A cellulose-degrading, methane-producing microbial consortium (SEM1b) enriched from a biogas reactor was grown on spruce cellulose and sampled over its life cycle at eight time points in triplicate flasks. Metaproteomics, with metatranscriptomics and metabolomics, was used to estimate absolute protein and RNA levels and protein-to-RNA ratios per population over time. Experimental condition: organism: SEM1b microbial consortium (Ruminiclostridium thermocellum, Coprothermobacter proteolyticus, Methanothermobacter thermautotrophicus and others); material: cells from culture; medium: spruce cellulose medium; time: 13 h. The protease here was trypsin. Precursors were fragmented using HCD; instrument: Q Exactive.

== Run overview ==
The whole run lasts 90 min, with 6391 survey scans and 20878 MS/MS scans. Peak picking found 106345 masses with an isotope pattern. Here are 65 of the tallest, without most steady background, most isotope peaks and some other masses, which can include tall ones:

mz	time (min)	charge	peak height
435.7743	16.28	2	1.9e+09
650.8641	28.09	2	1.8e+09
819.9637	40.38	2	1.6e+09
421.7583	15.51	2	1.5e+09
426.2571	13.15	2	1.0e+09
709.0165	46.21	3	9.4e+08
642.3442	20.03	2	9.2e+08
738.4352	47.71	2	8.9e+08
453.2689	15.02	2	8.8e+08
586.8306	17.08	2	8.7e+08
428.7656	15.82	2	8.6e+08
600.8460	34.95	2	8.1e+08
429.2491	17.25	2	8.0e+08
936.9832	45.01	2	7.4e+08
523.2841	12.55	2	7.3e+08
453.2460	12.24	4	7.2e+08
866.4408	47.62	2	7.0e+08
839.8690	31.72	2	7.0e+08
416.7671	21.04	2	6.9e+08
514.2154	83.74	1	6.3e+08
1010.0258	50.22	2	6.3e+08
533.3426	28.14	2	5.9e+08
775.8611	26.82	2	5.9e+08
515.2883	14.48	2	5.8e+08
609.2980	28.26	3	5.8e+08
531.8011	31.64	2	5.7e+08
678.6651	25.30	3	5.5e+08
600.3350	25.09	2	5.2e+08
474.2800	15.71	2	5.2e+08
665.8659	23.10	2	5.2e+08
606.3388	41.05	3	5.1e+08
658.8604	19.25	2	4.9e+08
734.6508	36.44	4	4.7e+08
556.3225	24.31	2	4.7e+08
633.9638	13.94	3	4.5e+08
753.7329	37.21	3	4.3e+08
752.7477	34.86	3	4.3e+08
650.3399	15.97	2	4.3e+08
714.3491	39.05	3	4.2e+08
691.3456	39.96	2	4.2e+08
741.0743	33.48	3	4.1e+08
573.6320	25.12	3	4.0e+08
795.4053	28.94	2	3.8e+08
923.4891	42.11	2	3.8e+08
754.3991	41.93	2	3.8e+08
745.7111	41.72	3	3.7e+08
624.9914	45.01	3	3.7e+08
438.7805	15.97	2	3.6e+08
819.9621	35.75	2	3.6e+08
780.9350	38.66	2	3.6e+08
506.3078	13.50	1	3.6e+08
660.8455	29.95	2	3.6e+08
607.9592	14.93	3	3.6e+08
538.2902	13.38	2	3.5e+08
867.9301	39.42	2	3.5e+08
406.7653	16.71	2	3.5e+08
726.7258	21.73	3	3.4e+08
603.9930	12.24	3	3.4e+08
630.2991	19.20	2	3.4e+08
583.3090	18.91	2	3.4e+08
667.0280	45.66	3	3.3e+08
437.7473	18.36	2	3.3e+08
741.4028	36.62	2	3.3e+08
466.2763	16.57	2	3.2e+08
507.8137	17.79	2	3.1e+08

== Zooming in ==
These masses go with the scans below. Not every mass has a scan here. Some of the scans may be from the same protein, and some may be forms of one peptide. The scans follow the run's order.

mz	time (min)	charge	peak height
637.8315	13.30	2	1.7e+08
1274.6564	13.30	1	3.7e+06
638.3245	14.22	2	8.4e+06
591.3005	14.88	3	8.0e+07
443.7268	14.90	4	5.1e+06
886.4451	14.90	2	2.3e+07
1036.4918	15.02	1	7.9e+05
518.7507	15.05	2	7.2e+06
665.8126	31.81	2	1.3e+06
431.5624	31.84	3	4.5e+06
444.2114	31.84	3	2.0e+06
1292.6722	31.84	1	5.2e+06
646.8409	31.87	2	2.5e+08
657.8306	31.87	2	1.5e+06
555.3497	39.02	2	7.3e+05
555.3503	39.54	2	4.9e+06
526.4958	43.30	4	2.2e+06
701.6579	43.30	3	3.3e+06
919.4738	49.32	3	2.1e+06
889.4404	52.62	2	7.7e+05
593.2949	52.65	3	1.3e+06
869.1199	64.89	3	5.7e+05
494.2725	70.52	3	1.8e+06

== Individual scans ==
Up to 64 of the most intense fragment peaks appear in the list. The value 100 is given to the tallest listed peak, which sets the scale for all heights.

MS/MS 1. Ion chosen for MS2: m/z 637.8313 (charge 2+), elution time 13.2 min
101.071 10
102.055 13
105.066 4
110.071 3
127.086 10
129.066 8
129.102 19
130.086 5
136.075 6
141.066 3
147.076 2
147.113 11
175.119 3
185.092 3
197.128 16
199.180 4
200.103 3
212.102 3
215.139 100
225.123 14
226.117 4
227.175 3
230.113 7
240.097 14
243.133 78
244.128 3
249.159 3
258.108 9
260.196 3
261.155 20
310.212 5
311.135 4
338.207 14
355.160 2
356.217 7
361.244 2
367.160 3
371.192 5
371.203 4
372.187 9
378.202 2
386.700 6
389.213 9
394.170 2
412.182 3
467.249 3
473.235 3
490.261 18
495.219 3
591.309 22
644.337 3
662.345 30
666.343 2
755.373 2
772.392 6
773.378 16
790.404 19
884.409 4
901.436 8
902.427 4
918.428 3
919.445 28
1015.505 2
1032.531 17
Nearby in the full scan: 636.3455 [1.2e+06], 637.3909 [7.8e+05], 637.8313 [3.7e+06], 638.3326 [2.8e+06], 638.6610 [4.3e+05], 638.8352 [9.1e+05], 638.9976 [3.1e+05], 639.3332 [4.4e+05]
Suggested sequence: ELLEQATTQNK
Reliability: very high
Could also be: -
Source protein: Phosphoglycerate kinase (pgk, B5Y8I0, Coprothermobacter proteolyticus)
Labelled peaks:
- 101.071: immonium Q
- 102.055: a1
- 129.102: y1-H2O
- 130.086: y1-NH3
- 147.113: y1
- 199.180: LL-CO internal
- 200.103: QA internal
- 212.102: TQ-H2O internal
- 215.139: a2
- 225.123: b2-H2O
- 227.175: LL internal
- 230.113: TQ internal
- 240.097: EQ-H2O internal
- 243.133: b2
- 244.128: y2-NH3
- 258.108: EQ internal
- 261.155: y2
- 338.207: b3-H2O
- 356.217: b3
- 371.192: LEQ internal
- 371.203: y3-H2O
- 372.187: y3-NH3
- 386.700: y7-H2O²⁺
- 389.213: y3
- 467.249: b4-H2O
- 473.235: y4-NH3
- 490.261: y4
- 591.309: y5
- 644.337: y6-H2O
- 662.345: y6
- 666.343: b6-H2O
- 772.392: y7-H2O
- 773.378: y7-NH3
- 790.404: y7
- 901.436: y8-H2O
- 902.427: y8-NH3
- 919.445: y8
- 1015.505: y9-NH3
- 1032.531: y9

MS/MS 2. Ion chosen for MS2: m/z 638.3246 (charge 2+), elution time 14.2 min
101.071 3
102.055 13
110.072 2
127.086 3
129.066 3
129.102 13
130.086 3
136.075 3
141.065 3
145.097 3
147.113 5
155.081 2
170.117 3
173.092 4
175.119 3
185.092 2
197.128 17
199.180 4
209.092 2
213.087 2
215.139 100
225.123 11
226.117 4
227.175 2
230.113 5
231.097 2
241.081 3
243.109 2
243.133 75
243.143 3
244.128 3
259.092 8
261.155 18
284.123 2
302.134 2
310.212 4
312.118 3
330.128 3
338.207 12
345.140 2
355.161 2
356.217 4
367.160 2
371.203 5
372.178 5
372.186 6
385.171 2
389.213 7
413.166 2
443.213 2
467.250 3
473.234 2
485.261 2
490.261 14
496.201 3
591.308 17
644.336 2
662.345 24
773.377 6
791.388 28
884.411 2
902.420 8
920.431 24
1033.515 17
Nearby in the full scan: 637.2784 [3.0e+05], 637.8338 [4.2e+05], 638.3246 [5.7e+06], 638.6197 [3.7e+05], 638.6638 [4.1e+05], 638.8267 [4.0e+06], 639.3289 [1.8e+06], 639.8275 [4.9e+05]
Compared with scan 1, the neutral mass is about 0.99 Da heavier. Shared peaks include scan 1's b2, b3, y1, y2, y3, y4, y5 and y6. Shifted by that mass: that scan's y7 to 791.388, y8 to 920.431, y9 to 1033.515.
Suggested sequence: ELLEQ(deam)ATTQNK
Reliability: very high
Could also be: -
Source protein: Phosphoglycerate kinase (pgk, B5Y8I0, Coprothermobacter proteolyticus)
Labelled peaks:
- 101.071: immonium Q
- 102.055: a1
- 129.102: y1-H2O
- 130.086: y1-NH3
- 145.097: AT-CO internal
- 147.113: y1
- 155.081: AT-H2O internal
- 173.092: AT internal
- 199.180: LL-CO internal
- 215.139: a2
- 225.123: b2-H2O
- 227.175: LL internal
- 230.113: TQ internal
- 231.097: EQ(deam)-CO internal
- 241.081: EQ(deam)-H2O internal
- 243.109: QN internal
- 243.133: b2
- 243.143: y2-H2O
- 244.128: y2-NH3
- 259.092: EQ(deam) internal
- 261.155: y2
- 284.123: Q(deam)AT-H2O internal
- 302.134: Q(deam)AT internal
- 312.118: EQ(deam)A-H2O internal
- 330.128: EQ(deam)A internal
- 338.207: b3-H2O
- 356.217: b3
- 371.203: y3-H2O
- 372.178: LEQ(deam) internal
- 372.186: y3-NH3
- 389.213: y3
- 443.213: LEQ(deam)A internal
- 467.250: b4-H2O
- 473.234: y4-NH3
- 485.261: b4
- 490.261: y4
- 591.308: y5
- 644.336: y6-H2O
- 662.345: y6
- 773.377: y7-H2O
- 791.388: y7
- 902.420: y8-H2O
- 920.431: y8
- 1033.515: y9

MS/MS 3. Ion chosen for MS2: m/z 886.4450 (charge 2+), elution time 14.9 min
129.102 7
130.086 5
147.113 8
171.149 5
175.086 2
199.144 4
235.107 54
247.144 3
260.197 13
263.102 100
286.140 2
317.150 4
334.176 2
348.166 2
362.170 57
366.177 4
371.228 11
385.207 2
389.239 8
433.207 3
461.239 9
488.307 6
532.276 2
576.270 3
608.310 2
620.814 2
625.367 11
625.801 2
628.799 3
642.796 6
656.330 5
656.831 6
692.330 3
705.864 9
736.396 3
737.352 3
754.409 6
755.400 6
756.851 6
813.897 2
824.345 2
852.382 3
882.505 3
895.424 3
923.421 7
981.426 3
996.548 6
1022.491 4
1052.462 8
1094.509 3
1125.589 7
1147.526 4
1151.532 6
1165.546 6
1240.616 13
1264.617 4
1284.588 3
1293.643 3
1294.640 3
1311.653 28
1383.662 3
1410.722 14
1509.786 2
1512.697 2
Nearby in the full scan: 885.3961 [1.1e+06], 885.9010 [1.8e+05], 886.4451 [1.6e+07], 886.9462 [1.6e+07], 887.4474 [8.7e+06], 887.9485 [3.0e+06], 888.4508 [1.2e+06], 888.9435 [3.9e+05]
Suggested sequence: DFVVADENKEHVEIK
Reliability: very high
Could also be: -
Source protein: Phosphoglycerate kinase (pgk, B5Y8I0, Coprothermobacter proteolyticus)
Labelled peaks:
- 129.102: y1-H2O
- 130.086: y1-NH3
- 147.113: y1
- 171.149: VV-CO internal
- 199.144: VV internal
- 235.107: a2
- 247.144: FV internal
- 260.197: y2
- 263.102: b2
- 286.140: VAD internal
- 334.176: a3
- 348.166: EHV-H2O internal
- 362.170: b3
- 366.177: EHV internal
- 371.228: y3-H2O
- 385.207: VVAD internal
- 389.239: y3
- 461.239: b4
- 488.307: y4
- 532.276: b5
- 620.814: y10²⁺
- 625.367: y5
- 642.796: b11²⁺
- 656.330: y11²⁺
- 656.831: y11²⁺ M+1
- 692.330: b12²⁺
- 705.864: y12²⁺
- 736.396: y6-H2O
- 754.409: y6
- 755.400: y13²⁺
- 756.851: b13²⁺
- 882.505: y7
- 996.548: y8
- 1125.589: y9
- 1147.526: b10
- 1240.616: y10
- 1284.588: b11
- 1293.643: y11-H2O
- 1294.640: y11-H2O M+1
- 1311.653: y11
- 1383.662: b12
- 1410.722: y12
- 1509.786: y13
- 1512.697: b13

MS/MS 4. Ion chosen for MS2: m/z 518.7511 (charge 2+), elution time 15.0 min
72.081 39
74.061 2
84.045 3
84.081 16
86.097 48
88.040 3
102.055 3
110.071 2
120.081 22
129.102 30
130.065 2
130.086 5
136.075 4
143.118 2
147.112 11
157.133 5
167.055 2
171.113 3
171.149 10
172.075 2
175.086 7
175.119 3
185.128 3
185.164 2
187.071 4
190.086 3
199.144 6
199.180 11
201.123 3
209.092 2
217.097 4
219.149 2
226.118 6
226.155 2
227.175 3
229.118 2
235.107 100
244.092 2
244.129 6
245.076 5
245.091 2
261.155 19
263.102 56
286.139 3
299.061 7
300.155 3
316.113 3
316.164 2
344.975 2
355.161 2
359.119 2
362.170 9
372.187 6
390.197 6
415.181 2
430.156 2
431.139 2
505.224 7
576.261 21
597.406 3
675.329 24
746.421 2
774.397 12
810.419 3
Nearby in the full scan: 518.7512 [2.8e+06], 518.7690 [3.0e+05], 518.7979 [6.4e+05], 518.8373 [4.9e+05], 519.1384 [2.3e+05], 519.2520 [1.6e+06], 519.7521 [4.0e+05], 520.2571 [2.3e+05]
Compared with scan 3, the neutral mass is about 735.39 Da lighter. Shared peaks include scan 3's b2, b3 and y1. Shifted by that mass: scan 3's y8 to 261.155 (y2 here), y9 to 390.197 (y3 here), y10 to 505.224 (y4 here), y11 to 576.261 (y5 here), y12 to 675.329 (y6 here).
Suggested sequence: DFVVADENK
Reliability: very high
Could also be: -
Source protein: Phosphoglycerate kinase (pgk, B5Y8I0, Coprothermobacter proteolyticus)
Labelled peaks:
- 72.081: immonium V
- 84.045: immonium E-H2O
- 84.081: immonium K-NH3
- 88.040: a1
- 102.055: immonium E
- 120.081: immonium F
- 129.102: y1-H2O
- 130.086: y1-NH3
- 143.118: VA-CO internal
- 147.112: y1
- 171.113: VA internal
- 171.149: VV-CO internal
- 187.071: AD internal
- 199.144: VV internal
- 235.107: a2
- 244.092: EN internal
- 244.129: y2-NH3
- 245.076: DE internal
- 245.091: b2-H2O
- 261.155: y2
- 263.102: b2
- 286.139: VAD internal
- 316.113: ADE internal
- 359.119: DEN internal
- 362.170: b3
- 372.187: y3-H2O
- 390.197: y3
- 415.181: VADE internal
- 430.156: ADEN internal
- 505.224: y4
- 576.261: y5
- 675.329: y6
- 774.397: y7

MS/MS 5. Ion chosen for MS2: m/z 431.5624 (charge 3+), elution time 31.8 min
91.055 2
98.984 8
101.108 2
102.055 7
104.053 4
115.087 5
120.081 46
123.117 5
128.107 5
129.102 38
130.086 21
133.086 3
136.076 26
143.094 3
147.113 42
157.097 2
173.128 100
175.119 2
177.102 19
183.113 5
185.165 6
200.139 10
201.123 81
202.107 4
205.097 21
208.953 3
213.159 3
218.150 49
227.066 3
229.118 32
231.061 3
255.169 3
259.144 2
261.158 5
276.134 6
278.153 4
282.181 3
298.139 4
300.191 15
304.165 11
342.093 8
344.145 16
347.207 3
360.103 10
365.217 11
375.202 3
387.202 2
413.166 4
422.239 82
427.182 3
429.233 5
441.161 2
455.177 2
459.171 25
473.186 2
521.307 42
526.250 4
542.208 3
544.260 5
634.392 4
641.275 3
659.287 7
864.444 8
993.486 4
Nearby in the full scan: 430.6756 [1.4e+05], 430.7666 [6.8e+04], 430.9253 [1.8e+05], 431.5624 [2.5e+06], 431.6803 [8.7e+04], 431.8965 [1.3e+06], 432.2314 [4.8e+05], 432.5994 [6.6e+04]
Suggested sequence: SIVEDDLVGFAK
Reliability: very high
Could also be: -
Source protein: Phosphoglycerate kinase (pgk, B5Y8I0, Coprothermobacter proteolyticus)
Labelled peaks:
- 101.108: immonium K
- 102.055: immonium E
- 120.081: immonium F
- 129.102: y1-H2O
- 130.086: y1-NH3
- 147.113: y1
- 157.097: VG internal
- 173.128: a2
- 177.102: GF-CO internal
- 183.113: y3²⁺
- 185.165: IV-CO internal
- 200.139: y2-H2O
- 201.123: b2
- 205.097: GF internal
- 213.159: IV internal
- 218.150: y2
- 229.118: VE internal
- 231.061: DD internal
- 261.158: y5²⁺
- 276.134: GFA internal
- 282.181: b3-H2O
- 300.191: b3
- 304.165: VGF internal
- 342.093: EDD-H2O internal
- 344.145: VED internal
- 347.207: y3-H2O
- 360.103: EDD internal
- 365.217: y3
- 375.202: VGFA internal
- 422.239: y4
- 429.233: b4
- 459.171: VEDD internal
- 473.186: EDDL internal
- 521.307: y5
- 526.250: b5-H2O
- 544.260: b5
- 634.392: y6
- 641.275: b6-H2O
- 659.287: b6
- 864.444: y8
- 993.486: y9

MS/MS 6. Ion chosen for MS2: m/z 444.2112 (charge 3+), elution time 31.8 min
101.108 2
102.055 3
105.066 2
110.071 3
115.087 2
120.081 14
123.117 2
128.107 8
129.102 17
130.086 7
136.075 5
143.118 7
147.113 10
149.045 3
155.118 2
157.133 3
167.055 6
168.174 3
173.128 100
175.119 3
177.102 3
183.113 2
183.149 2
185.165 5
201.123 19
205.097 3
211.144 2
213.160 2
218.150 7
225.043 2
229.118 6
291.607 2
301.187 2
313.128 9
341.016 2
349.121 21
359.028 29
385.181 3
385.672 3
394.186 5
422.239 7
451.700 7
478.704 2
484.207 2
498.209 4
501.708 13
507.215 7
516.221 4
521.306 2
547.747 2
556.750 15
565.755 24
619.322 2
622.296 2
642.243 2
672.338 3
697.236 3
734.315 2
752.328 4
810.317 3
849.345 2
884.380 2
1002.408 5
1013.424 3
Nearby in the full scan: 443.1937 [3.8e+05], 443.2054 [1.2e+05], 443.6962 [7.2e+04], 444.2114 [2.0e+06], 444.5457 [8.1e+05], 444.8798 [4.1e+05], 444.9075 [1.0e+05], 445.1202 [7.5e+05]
Relative to scan 5, this peptide measures about 37.95 Da heavier. The peaks in common include scan 5's b2, y1, y2, y3²⁺, y4 and y5. Moved by the same mass: that scan's b6 to 697.236.
Suggested sequence: SIVEDDLVGFAK and a calcium ion in place of two protons (+37.947 Da), position not fixed by the fragments
Reliability: high
Could also be: -
Source protein: Phosphoglycerate kinase (pgk, B5Y8I0, Coprothermobacter proteolyticus)
Labelled peaks:
- 101.108: immonium K
- 102.055: immonium E
- 120.081: immonium F
- 129.102: y1-H2O
- 130.086: y1-NH3
- 147.113: y1
- 173.128: a2
- 177.102: GF-CO internal
- 183.113: y3²⁺
- 185.165: IV-CO internal
- 201.123: b2
- 205.097: GF internal
- 213.160: IV internal
- 218.150: y2
- 229.118: VE internal
- 385.181: y7-H2O²⁺
- 385.672: y7-NH3²⁺
- 394.186: y7²⁺
- 422.239: y4
- 451.700: y8²⁺
- 507.215: y9-H2O²⁺
- 516.221: y9²⁺
- 521.306: y5
- 556.750: y10-H2O²⁺
- 565.755: y10²⁺
- 622.296: y11²⁺
- 697.236: b6
- 810.317: b7
- 884.380: y8-H2O
- 1013.424: y9-H2O

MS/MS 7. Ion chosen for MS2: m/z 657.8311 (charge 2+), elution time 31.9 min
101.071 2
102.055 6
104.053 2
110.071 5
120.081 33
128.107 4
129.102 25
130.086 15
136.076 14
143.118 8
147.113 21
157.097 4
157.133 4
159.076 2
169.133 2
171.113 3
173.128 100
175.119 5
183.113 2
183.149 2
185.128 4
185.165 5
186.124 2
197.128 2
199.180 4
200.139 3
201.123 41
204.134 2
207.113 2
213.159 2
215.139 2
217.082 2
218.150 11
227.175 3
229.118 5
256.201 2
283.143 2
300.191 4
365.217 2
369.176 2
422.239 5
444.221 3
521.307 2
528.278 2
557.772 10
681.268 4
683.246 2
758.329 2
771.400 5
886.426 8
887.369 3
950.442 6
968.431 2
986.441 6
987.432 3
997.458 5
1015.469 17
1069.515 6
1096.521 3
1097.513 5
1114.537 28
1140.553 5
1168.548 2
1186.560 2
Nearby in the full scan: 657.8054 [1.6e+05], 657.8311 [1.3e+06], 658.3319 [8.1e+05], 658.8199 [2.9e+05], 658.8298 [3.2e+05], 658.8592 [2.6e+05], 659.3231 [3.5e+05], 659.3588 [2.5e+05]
Against scan 5, the neutral mass is about 21.98 Da heavier. The peaks in common include that scan's b2, b3, y1, y2, y3, y4 and y5. Shifted by that mass: that scan's b6 to 681.268, y8 to 886.426, y9 to 1015.469.
Suggested sequence: SIVEDDLVGFAK with a sodium ion in place of a proton (+21.982 Da) (unlocalised)
Reliability: high
Could also be: -
Source protein: Phosphoglycerate kinase (pgk, B5Y8I0, Coprothermobacter proteolyticus)
Labelled peaks:
- 102.055: immonium E
- 120.081: immonium F
- 129.102: y1-H2O
- 130.086: y1-NH3
- 147.113: y1
- 157.097: VG internal
- 173.128: a2
- 183.113: b2-H2O
- 185.165: IV-CO internal
- 200.139: y2-H2O
- 201.123: b2
- 213.159: IV internal
- 218.150: y2
- 229.118: VE internal
- 300.191: b3
- 365.217: y3
- 422.239: y4
- 521.307: y5
- 557.772: y10²⁺
- 681.268: b6
- 771.400: y7
- 886.426: y8
- 950.442: b9
- 997.458: y9-H2O
- 1015.469: y9
- 1069.515: a10
- 1096.521: y10-H2O
- 1097.513: b10
- 1114.537: y10
- 1140.553: a11
- 1168.548: b11

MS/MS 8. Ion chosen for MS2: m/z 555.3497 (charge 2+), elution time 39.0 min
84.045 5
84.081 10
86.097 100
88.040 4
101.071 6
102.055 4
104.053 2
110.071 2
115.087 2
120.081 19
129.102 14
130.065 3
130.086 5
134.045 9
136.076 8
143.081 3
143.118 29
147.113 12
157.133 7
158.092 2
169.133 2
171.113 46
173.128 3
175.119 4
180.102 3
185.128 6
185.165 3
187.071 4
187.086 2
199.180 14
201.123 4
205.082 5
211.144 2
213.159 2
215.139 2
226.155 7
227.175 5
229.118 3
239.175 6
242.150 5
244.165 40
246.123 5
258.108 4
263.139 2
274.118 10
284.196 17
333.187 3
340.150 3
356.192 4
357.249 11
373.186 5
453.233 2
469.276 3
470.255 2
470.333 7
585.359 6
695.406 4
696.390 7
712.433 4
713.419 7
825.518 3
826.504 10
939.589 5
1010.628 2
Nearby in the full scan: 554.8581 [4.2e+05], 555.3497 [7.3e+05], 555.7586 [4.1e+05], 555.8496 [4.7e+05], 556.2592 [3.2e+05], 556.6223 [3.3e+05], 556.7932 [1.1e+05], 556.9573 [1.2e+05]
Suggested sequence: VALLQN(deam)LLPK
Reliability: very high
Could also be: -
Source protein: Phosphoglycerate kinase (pgk, B5Y8I0, Coprothermobacter proteolyticus)
Labelled peaks:
- 84.045: immonium Q-NH3
- 84.081: immonium K-NH3
- 86.097: immonium L/I
- 101.071: immonium Q
- 129.102: y1-H2O
- 130.086: y1-NH3
- 143.118: a2
- 147.113: y1
- 157.133: AL-CO internal
- 171.113: b2
- 185.128: AL internal
- 199.180: LL-CO internal
- 201.123: N(deam)L-CO internal
- 211.144: LP internal
- 226.155: y2-H2O
- 227.175: LL internal
- 229.118: N(deam)L internal
- 242.150: LQ internal
- 244.165: y2
- 284.196: b3
- 357.249: y3
- 470.333: y4
- 585.359: y5
- 696.390: y6-NH3
- 713.419: y6
- 826.504: y7
- 939.589: y8
- 1010.628: y9

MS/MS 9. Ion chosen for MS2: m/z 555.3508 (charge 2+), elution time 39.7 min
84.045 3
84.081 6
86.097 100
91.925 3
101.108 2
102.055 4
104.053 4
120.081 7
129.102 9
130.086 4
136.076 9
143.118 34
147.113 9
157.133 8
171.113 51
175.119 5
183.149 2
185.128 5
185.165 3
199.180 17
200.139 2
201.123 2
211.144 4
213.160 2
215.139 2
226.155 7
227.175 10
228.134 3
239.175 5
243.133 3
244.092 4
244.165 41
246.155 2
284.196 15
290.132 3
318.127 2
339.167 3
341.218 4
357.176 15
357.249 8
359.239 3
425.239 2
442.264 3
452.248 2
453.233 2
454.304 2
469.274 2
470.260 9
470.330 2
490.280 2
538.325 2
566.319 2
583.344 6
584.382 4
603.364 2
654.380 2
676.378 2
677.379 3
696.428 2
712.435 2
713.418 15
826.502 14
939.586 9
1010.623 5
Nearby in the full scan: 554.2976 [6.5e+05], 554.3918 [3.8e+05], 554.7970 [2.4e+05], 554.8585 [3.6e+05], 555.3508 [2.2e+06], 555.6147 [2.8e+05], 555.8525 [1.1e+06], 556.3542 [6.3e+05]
The same precursor as scan 8. A modification may sit on another residue here, which would move the fragments between the two sites. Shared peaks include scan 8's y1, y2, y3, y4, y6, y7, y8 and y9.
Suggested sequence: VALLQ(deam)NLLPK
Reliability: high
Could also be: VALLQN(deam)LLPK [very low]
Source protein: Phosphoglycerate kinase (pgk, B5Y8I0, Coprothermobacter proteolyticus)
Labelled peaks under the best match:
- 84.081: immonium K-NH3
- 86.097: immonium L/I
- 101.108: immonium K
- 129.102: y1-H2O
- 130.086: y1-NH3
- 143.118: a2
- 147.113: y1
- 157.133: AL-CO internal
- 171.113: b2
- 183.149: LP-CO internal
- 185.128: AL internal
- 199.180: LL-CO internal
- 200.139: NL-CO internal
- 211.144: LP internal
- 215.139: LQ(deam)-CO internal
- 226.155: y2-H2O
- 227.175: LL internal
- 228.134: NL internal
- 243.133: LQ(deam) internal
- 244.092: Q(deam)N internal
- 244.165: y2
- 284.196: b3
- 341.218: NLL internal
- 357.176: LQ(deam)N internal
- 357.249: y3
- 470.260: LLQ(deam)N internal
- 470.330: y4
- 584.382: y5
- 713.418: y6
- 826.502: y7
- 939.586: y8
- 1010.623: y9

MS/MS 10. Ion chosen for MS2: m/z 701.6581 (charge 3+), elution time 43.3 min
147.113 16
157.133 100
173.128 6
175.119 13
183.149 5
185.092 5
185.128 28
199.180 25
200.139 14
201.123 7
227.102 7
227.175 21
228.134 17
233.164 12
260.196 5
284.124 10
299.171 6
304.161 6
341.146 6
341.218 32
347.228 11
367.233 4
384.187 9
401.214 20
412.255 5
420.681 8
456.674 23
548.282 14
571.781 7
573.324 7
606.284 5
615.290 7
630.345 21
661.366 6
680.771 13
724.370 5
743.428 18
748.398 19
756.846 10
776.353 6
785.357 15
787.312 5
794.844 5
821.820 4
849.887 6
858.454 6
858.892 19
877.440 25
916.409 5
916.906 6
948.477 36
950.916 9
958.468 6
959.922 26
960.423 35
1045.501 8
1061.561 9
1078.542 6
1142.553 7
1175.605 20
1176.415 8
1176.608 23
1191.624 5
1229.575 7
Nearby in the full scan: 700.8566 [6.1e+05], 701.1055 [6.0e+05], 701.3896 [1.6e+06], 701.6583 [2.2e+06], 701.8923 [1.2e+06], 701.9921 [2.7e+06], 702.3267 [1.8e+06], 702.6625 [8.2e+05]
Suggested sequence: AISDFGPADIGYDIGPESIK, carrying a calcium ion in place of two protons (+37.947 Da) at an undetermined site
Reliability: high
Could also be: -
Source protein: Phosphoglycerate kinase (pgk, B5Y8I0, Coprothermobacter proteolyticus)
Labelled peaks:
- 147.113: y1
- 157.133: a2
- 185.128: b2
- 260.196: y2
- 284.124: GPE internal
- 347.228: y3
- 573.324: y5
- 630.345: y6
- 743.428: y7
- 756.846: y14²⁺
- 776.353: y15-H2O²⁺
- 785.357: y15²⁺
- 849.887: y16-H2O²⁺
- 858.454: y8
- 858.892: y16²⁺
- 916.409: y17²⁺
- 916.906: y17²⁺ M+1
- 950.916: y18-H2O²⁺
- 959.922: y18²⁺
- 960.423: y18²⁺ M+1
- 1078.542: y10
- 1191.624: y11

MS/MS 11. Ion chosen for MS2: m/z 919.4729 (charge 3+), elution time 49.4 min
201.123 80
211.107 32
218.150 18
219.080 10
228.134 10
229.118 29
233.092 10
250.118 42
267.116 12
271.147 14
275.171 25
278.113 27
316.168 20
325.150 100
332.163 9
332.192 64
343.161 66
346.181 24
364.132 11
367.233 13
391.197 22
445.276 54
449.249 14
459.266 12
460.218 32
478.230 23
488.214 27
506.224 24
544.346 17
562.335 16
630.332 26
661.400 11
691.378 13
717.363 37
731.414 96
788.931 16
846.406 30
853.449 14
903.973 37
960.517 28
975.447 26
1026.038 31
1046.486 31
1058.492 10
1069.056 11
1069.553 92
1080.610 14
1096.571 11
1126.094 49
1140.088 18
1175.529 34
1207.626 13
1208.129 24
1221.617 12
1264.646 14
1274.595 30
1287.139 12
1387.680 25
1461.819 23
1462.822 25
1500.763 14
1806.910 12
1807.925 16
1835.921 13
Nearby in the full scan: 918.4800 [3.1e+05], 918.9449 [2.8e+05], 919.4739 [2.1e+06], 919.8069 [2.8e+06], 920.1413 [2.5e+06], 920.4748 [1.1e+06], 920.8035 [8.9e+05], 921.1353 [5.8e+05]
Suggested sequence: EVNYLSMLTEN(deam)PQRPYYLVLGGAK
Reliability: very high
Could also be: -
Source protein: Phosphoglycerate kinase (pgk, B5Y8I0, Coprothermobacter proteolyticus)
Labelled peaks:
- 201.123: a2
- 211.107: b2-H2O
- 218.150: y2
- 219.080: SM internal
- 228.134: LGG internal
- 229.118: b2
- 250.118: NY-CO internal
- 275.171: y3
- 278.113: NY internal
- 325.150: b3-H2O
- 332.163: LSM internal
- 332.192: y4
- 343.161: b3
- 346.181: MLT internal
- 391.197: NYL internal
- 445.276: y5
- 478.230: a4
- 488.214: b4-H2O
- 506.224: b4
- 544.346: y6
- 731.414: y13²⁺
- 788.931: y14²⁺
- 853.449: y15²⁺
- 903.973: y16²⁺
- 960.517: y17²⁺
- 1026.038: y18²⁺
- 1069.553: y19²⁺
- 1080.610: y10
- 1126.094: y20²⁺
- 1207.626: y21²⁺
- 1208.129: y21²⁺ M+1
- 1264.646: y22²⁺
- 1461.819: y13
- 1462.822: y13 M+1

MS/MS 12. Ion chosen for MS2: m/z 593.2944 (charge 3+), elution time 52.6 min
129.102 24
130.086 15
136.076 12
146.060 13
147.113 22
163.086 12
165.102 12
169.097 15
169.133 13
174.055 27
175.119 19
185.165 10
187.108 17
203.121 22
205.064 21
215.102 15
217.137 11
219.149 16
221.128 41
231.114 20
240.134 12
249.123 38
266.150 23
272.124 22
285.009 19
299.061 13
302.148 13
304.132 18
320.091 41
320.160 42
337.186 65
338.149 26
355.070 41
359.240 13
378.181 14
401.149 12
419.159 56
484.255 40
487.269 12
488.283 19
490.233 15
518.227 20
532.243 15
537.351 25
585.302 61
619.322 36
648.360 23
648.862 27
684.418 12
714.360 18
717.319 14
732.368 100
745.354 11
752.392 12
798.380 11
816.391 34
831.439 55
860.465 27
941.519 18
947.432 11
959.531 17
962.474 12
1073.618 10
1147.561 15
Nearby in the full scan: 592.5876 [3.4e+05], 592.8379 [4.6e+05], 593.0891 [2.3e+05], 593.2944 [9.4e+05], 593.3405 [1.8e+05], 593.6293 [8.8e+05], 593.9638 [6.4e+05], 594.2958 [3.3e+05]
Suggested sequence: VDGM(ox)VIGGAMVFTFW(kyn)K
Reliability: high
Could also be: -
Source protein: Phosphoglycerate kinase (pgk, B5Y8I0, Coprothermobacter proteolyticus)
Labelled peaks:
- 129.102: y1-H2O
- 130.086: y1-NH3
- 147.113: y1
- 169.097: y2²⁺
- 187.108: a2
- 203.121: MV-CO internal
- 205.064: GM(ox) internal
- 215.102: b2
- 221.128: FT-CO internal
- 231.114: MV internal
- 249.123: FT internal
- 272.124: b3
- 304.132: GM(ox)V internal
- 320.091: DGM(ox) internal
- 320.160: y2-NH3
- 337.186: y2
- 338.149: FW(kyn) internal
- 378.181: MVF internal
- 401.149: b4-H2O
- 419.159: b4
- 484.255: y3
- 490.233: a5
- 518.227: b5
- 585.302: y4
- 714.360: y5-H2O
- 732.368: y5
- 745.354: b8
- 752.392: b9-CH4SO
- 798.380: b9-H2O
- 816.391: b9
- 831.439: y6
- 947.432: b10
- 962.474: y7
- 1147.561: y10

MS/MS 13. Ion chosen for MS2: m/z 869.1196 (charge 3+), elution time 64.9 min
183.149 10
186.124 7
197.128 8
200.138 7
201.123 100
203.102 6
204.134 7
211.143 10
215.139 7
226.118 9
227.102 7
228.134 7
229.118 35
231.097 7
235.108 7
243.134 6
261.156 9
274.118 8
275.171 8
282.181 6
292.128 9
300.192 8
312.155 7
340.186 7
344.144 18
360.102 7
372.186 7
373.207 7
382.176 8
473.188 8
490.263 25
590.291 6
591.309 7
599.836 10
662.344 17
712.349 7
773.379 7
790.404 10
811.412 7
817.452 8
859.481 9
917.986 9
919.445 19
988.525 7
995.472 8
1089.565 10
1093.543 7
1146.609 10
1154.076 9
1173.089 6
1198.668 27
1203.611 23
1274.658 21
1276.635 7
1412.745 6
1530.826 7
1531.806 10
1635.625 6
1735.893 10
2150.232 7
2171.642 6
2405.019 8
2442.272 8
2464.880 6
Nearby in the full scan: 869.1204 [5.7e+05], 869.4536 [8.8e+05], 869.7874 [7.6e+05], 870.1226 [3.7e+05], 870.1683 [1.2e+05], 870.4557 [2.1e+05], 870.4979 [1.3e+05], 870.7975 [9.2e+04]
Suggested sequence: SIVEDDLVGFAK(cam)ELLEQATTQNK
Reliability: very low
Could also be: -
Source protein: Phosphoglycerate kinase (pgk, B5Y8I0, Coprothermobacter proteolyticus), if the peptide is right
Labelled peaks:
- 201.123: b2
- 261.156: y2
- 282.181: b3-H2O
- 300.192: b3
- 344.144: VED internal
- 360.102: EDD internal
- 372.186: y3-NH3
- 473.188: EDDL internal
- 490.263: y4
- 591.309: y5
- 662.344: y6
- 773.379: y7-NH3
- 790.404: y7
- 919.445: y8
- 1173.089: b21²⁺
- 1274.658: y11
- 1530.826: y13

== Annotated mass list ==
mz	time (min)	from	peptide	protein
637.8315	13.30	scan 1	ELLEQATTQNK	pgk
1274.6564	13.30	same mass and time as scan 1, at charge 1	ELLEQATTQNK	pgk
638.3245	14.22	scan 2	ELLEQ(deam)ATTQNK	pgk
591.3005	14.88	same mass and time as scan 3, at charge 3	DFVVADENKEHVEIK	pgk
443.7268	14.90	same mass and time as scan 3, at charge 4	DFVVADENKEHVEIK	pgk
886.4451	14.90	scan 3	DFVVADENKEHVEIK	pgk
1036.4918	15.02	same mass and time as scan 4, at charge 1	DFVVADENK	pgk
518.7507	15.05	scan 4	DFVVADENK	pgk
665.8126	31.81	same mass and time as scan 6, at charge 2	SIVEDDLVGFAK + a calcium ion in place of two protons (+37.947 Da) (site open)	pgk
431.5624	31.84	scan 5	SIVEDDLVGFAK	pgk
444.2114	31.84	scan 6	SIVEDDLVGFAK + a calcium ion in place of two protons (+37.947 Da) (site open)	pgk
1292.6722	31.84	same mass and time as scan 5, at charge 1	SIVEDDLVGFAK	pgk
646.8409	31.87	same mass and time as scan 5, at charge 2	SIVEDDLVGFAK	pgk
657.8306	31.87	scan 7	SIVEDDLVGFAK with a sodium ion in place of a proton (+21.982 Da) (unlocalised)	pgk
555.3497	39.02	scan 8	VALLQN(deam)LLPK	pgk
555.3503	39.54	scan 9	VALLQ(deam)NLLPK (site uncertain)	pgk
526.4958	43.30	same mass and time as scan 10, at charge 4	AISDFGPADIGYDIGPESIK plus a calcium ion in place of two protons (+37.947 Da), site not determined	pgk
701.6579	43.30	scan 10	AISDFGPADIGYDIGPESIK, carrying a calcium ion in place of two protons (+37.947 Da) at an undetermined site	pgk
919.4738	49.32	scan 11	EVNYLSMLTEN(deam)PQRPYYLVLGGAK	pgk
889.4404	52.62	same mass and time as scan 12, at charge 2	VDGM(ox)VIGGAMVFTFW(kyn)K	pgk
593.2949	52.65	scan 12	VDGM(ox)VIGGAMVFTFW(kyn)K	pgk
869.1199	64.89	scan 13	SIVEDDLVGFAK(cam)ELLEQATTQNK (only a guess)	pgk, if the peptide is right
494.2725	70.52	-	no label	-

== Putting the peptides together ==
- Scans 1, 2, 3, 4, 5, 6, 7, 8, 9, 10, 11 and 12: 8 peptides of Phosphoglycerate kinase (pgk, B5Y8I0, Coprothermobacter proteolyticus). These scans cover residues 175-198, 203-228, 237-259 and 266-300 of its 393 residues. Scan 13 may belong here too.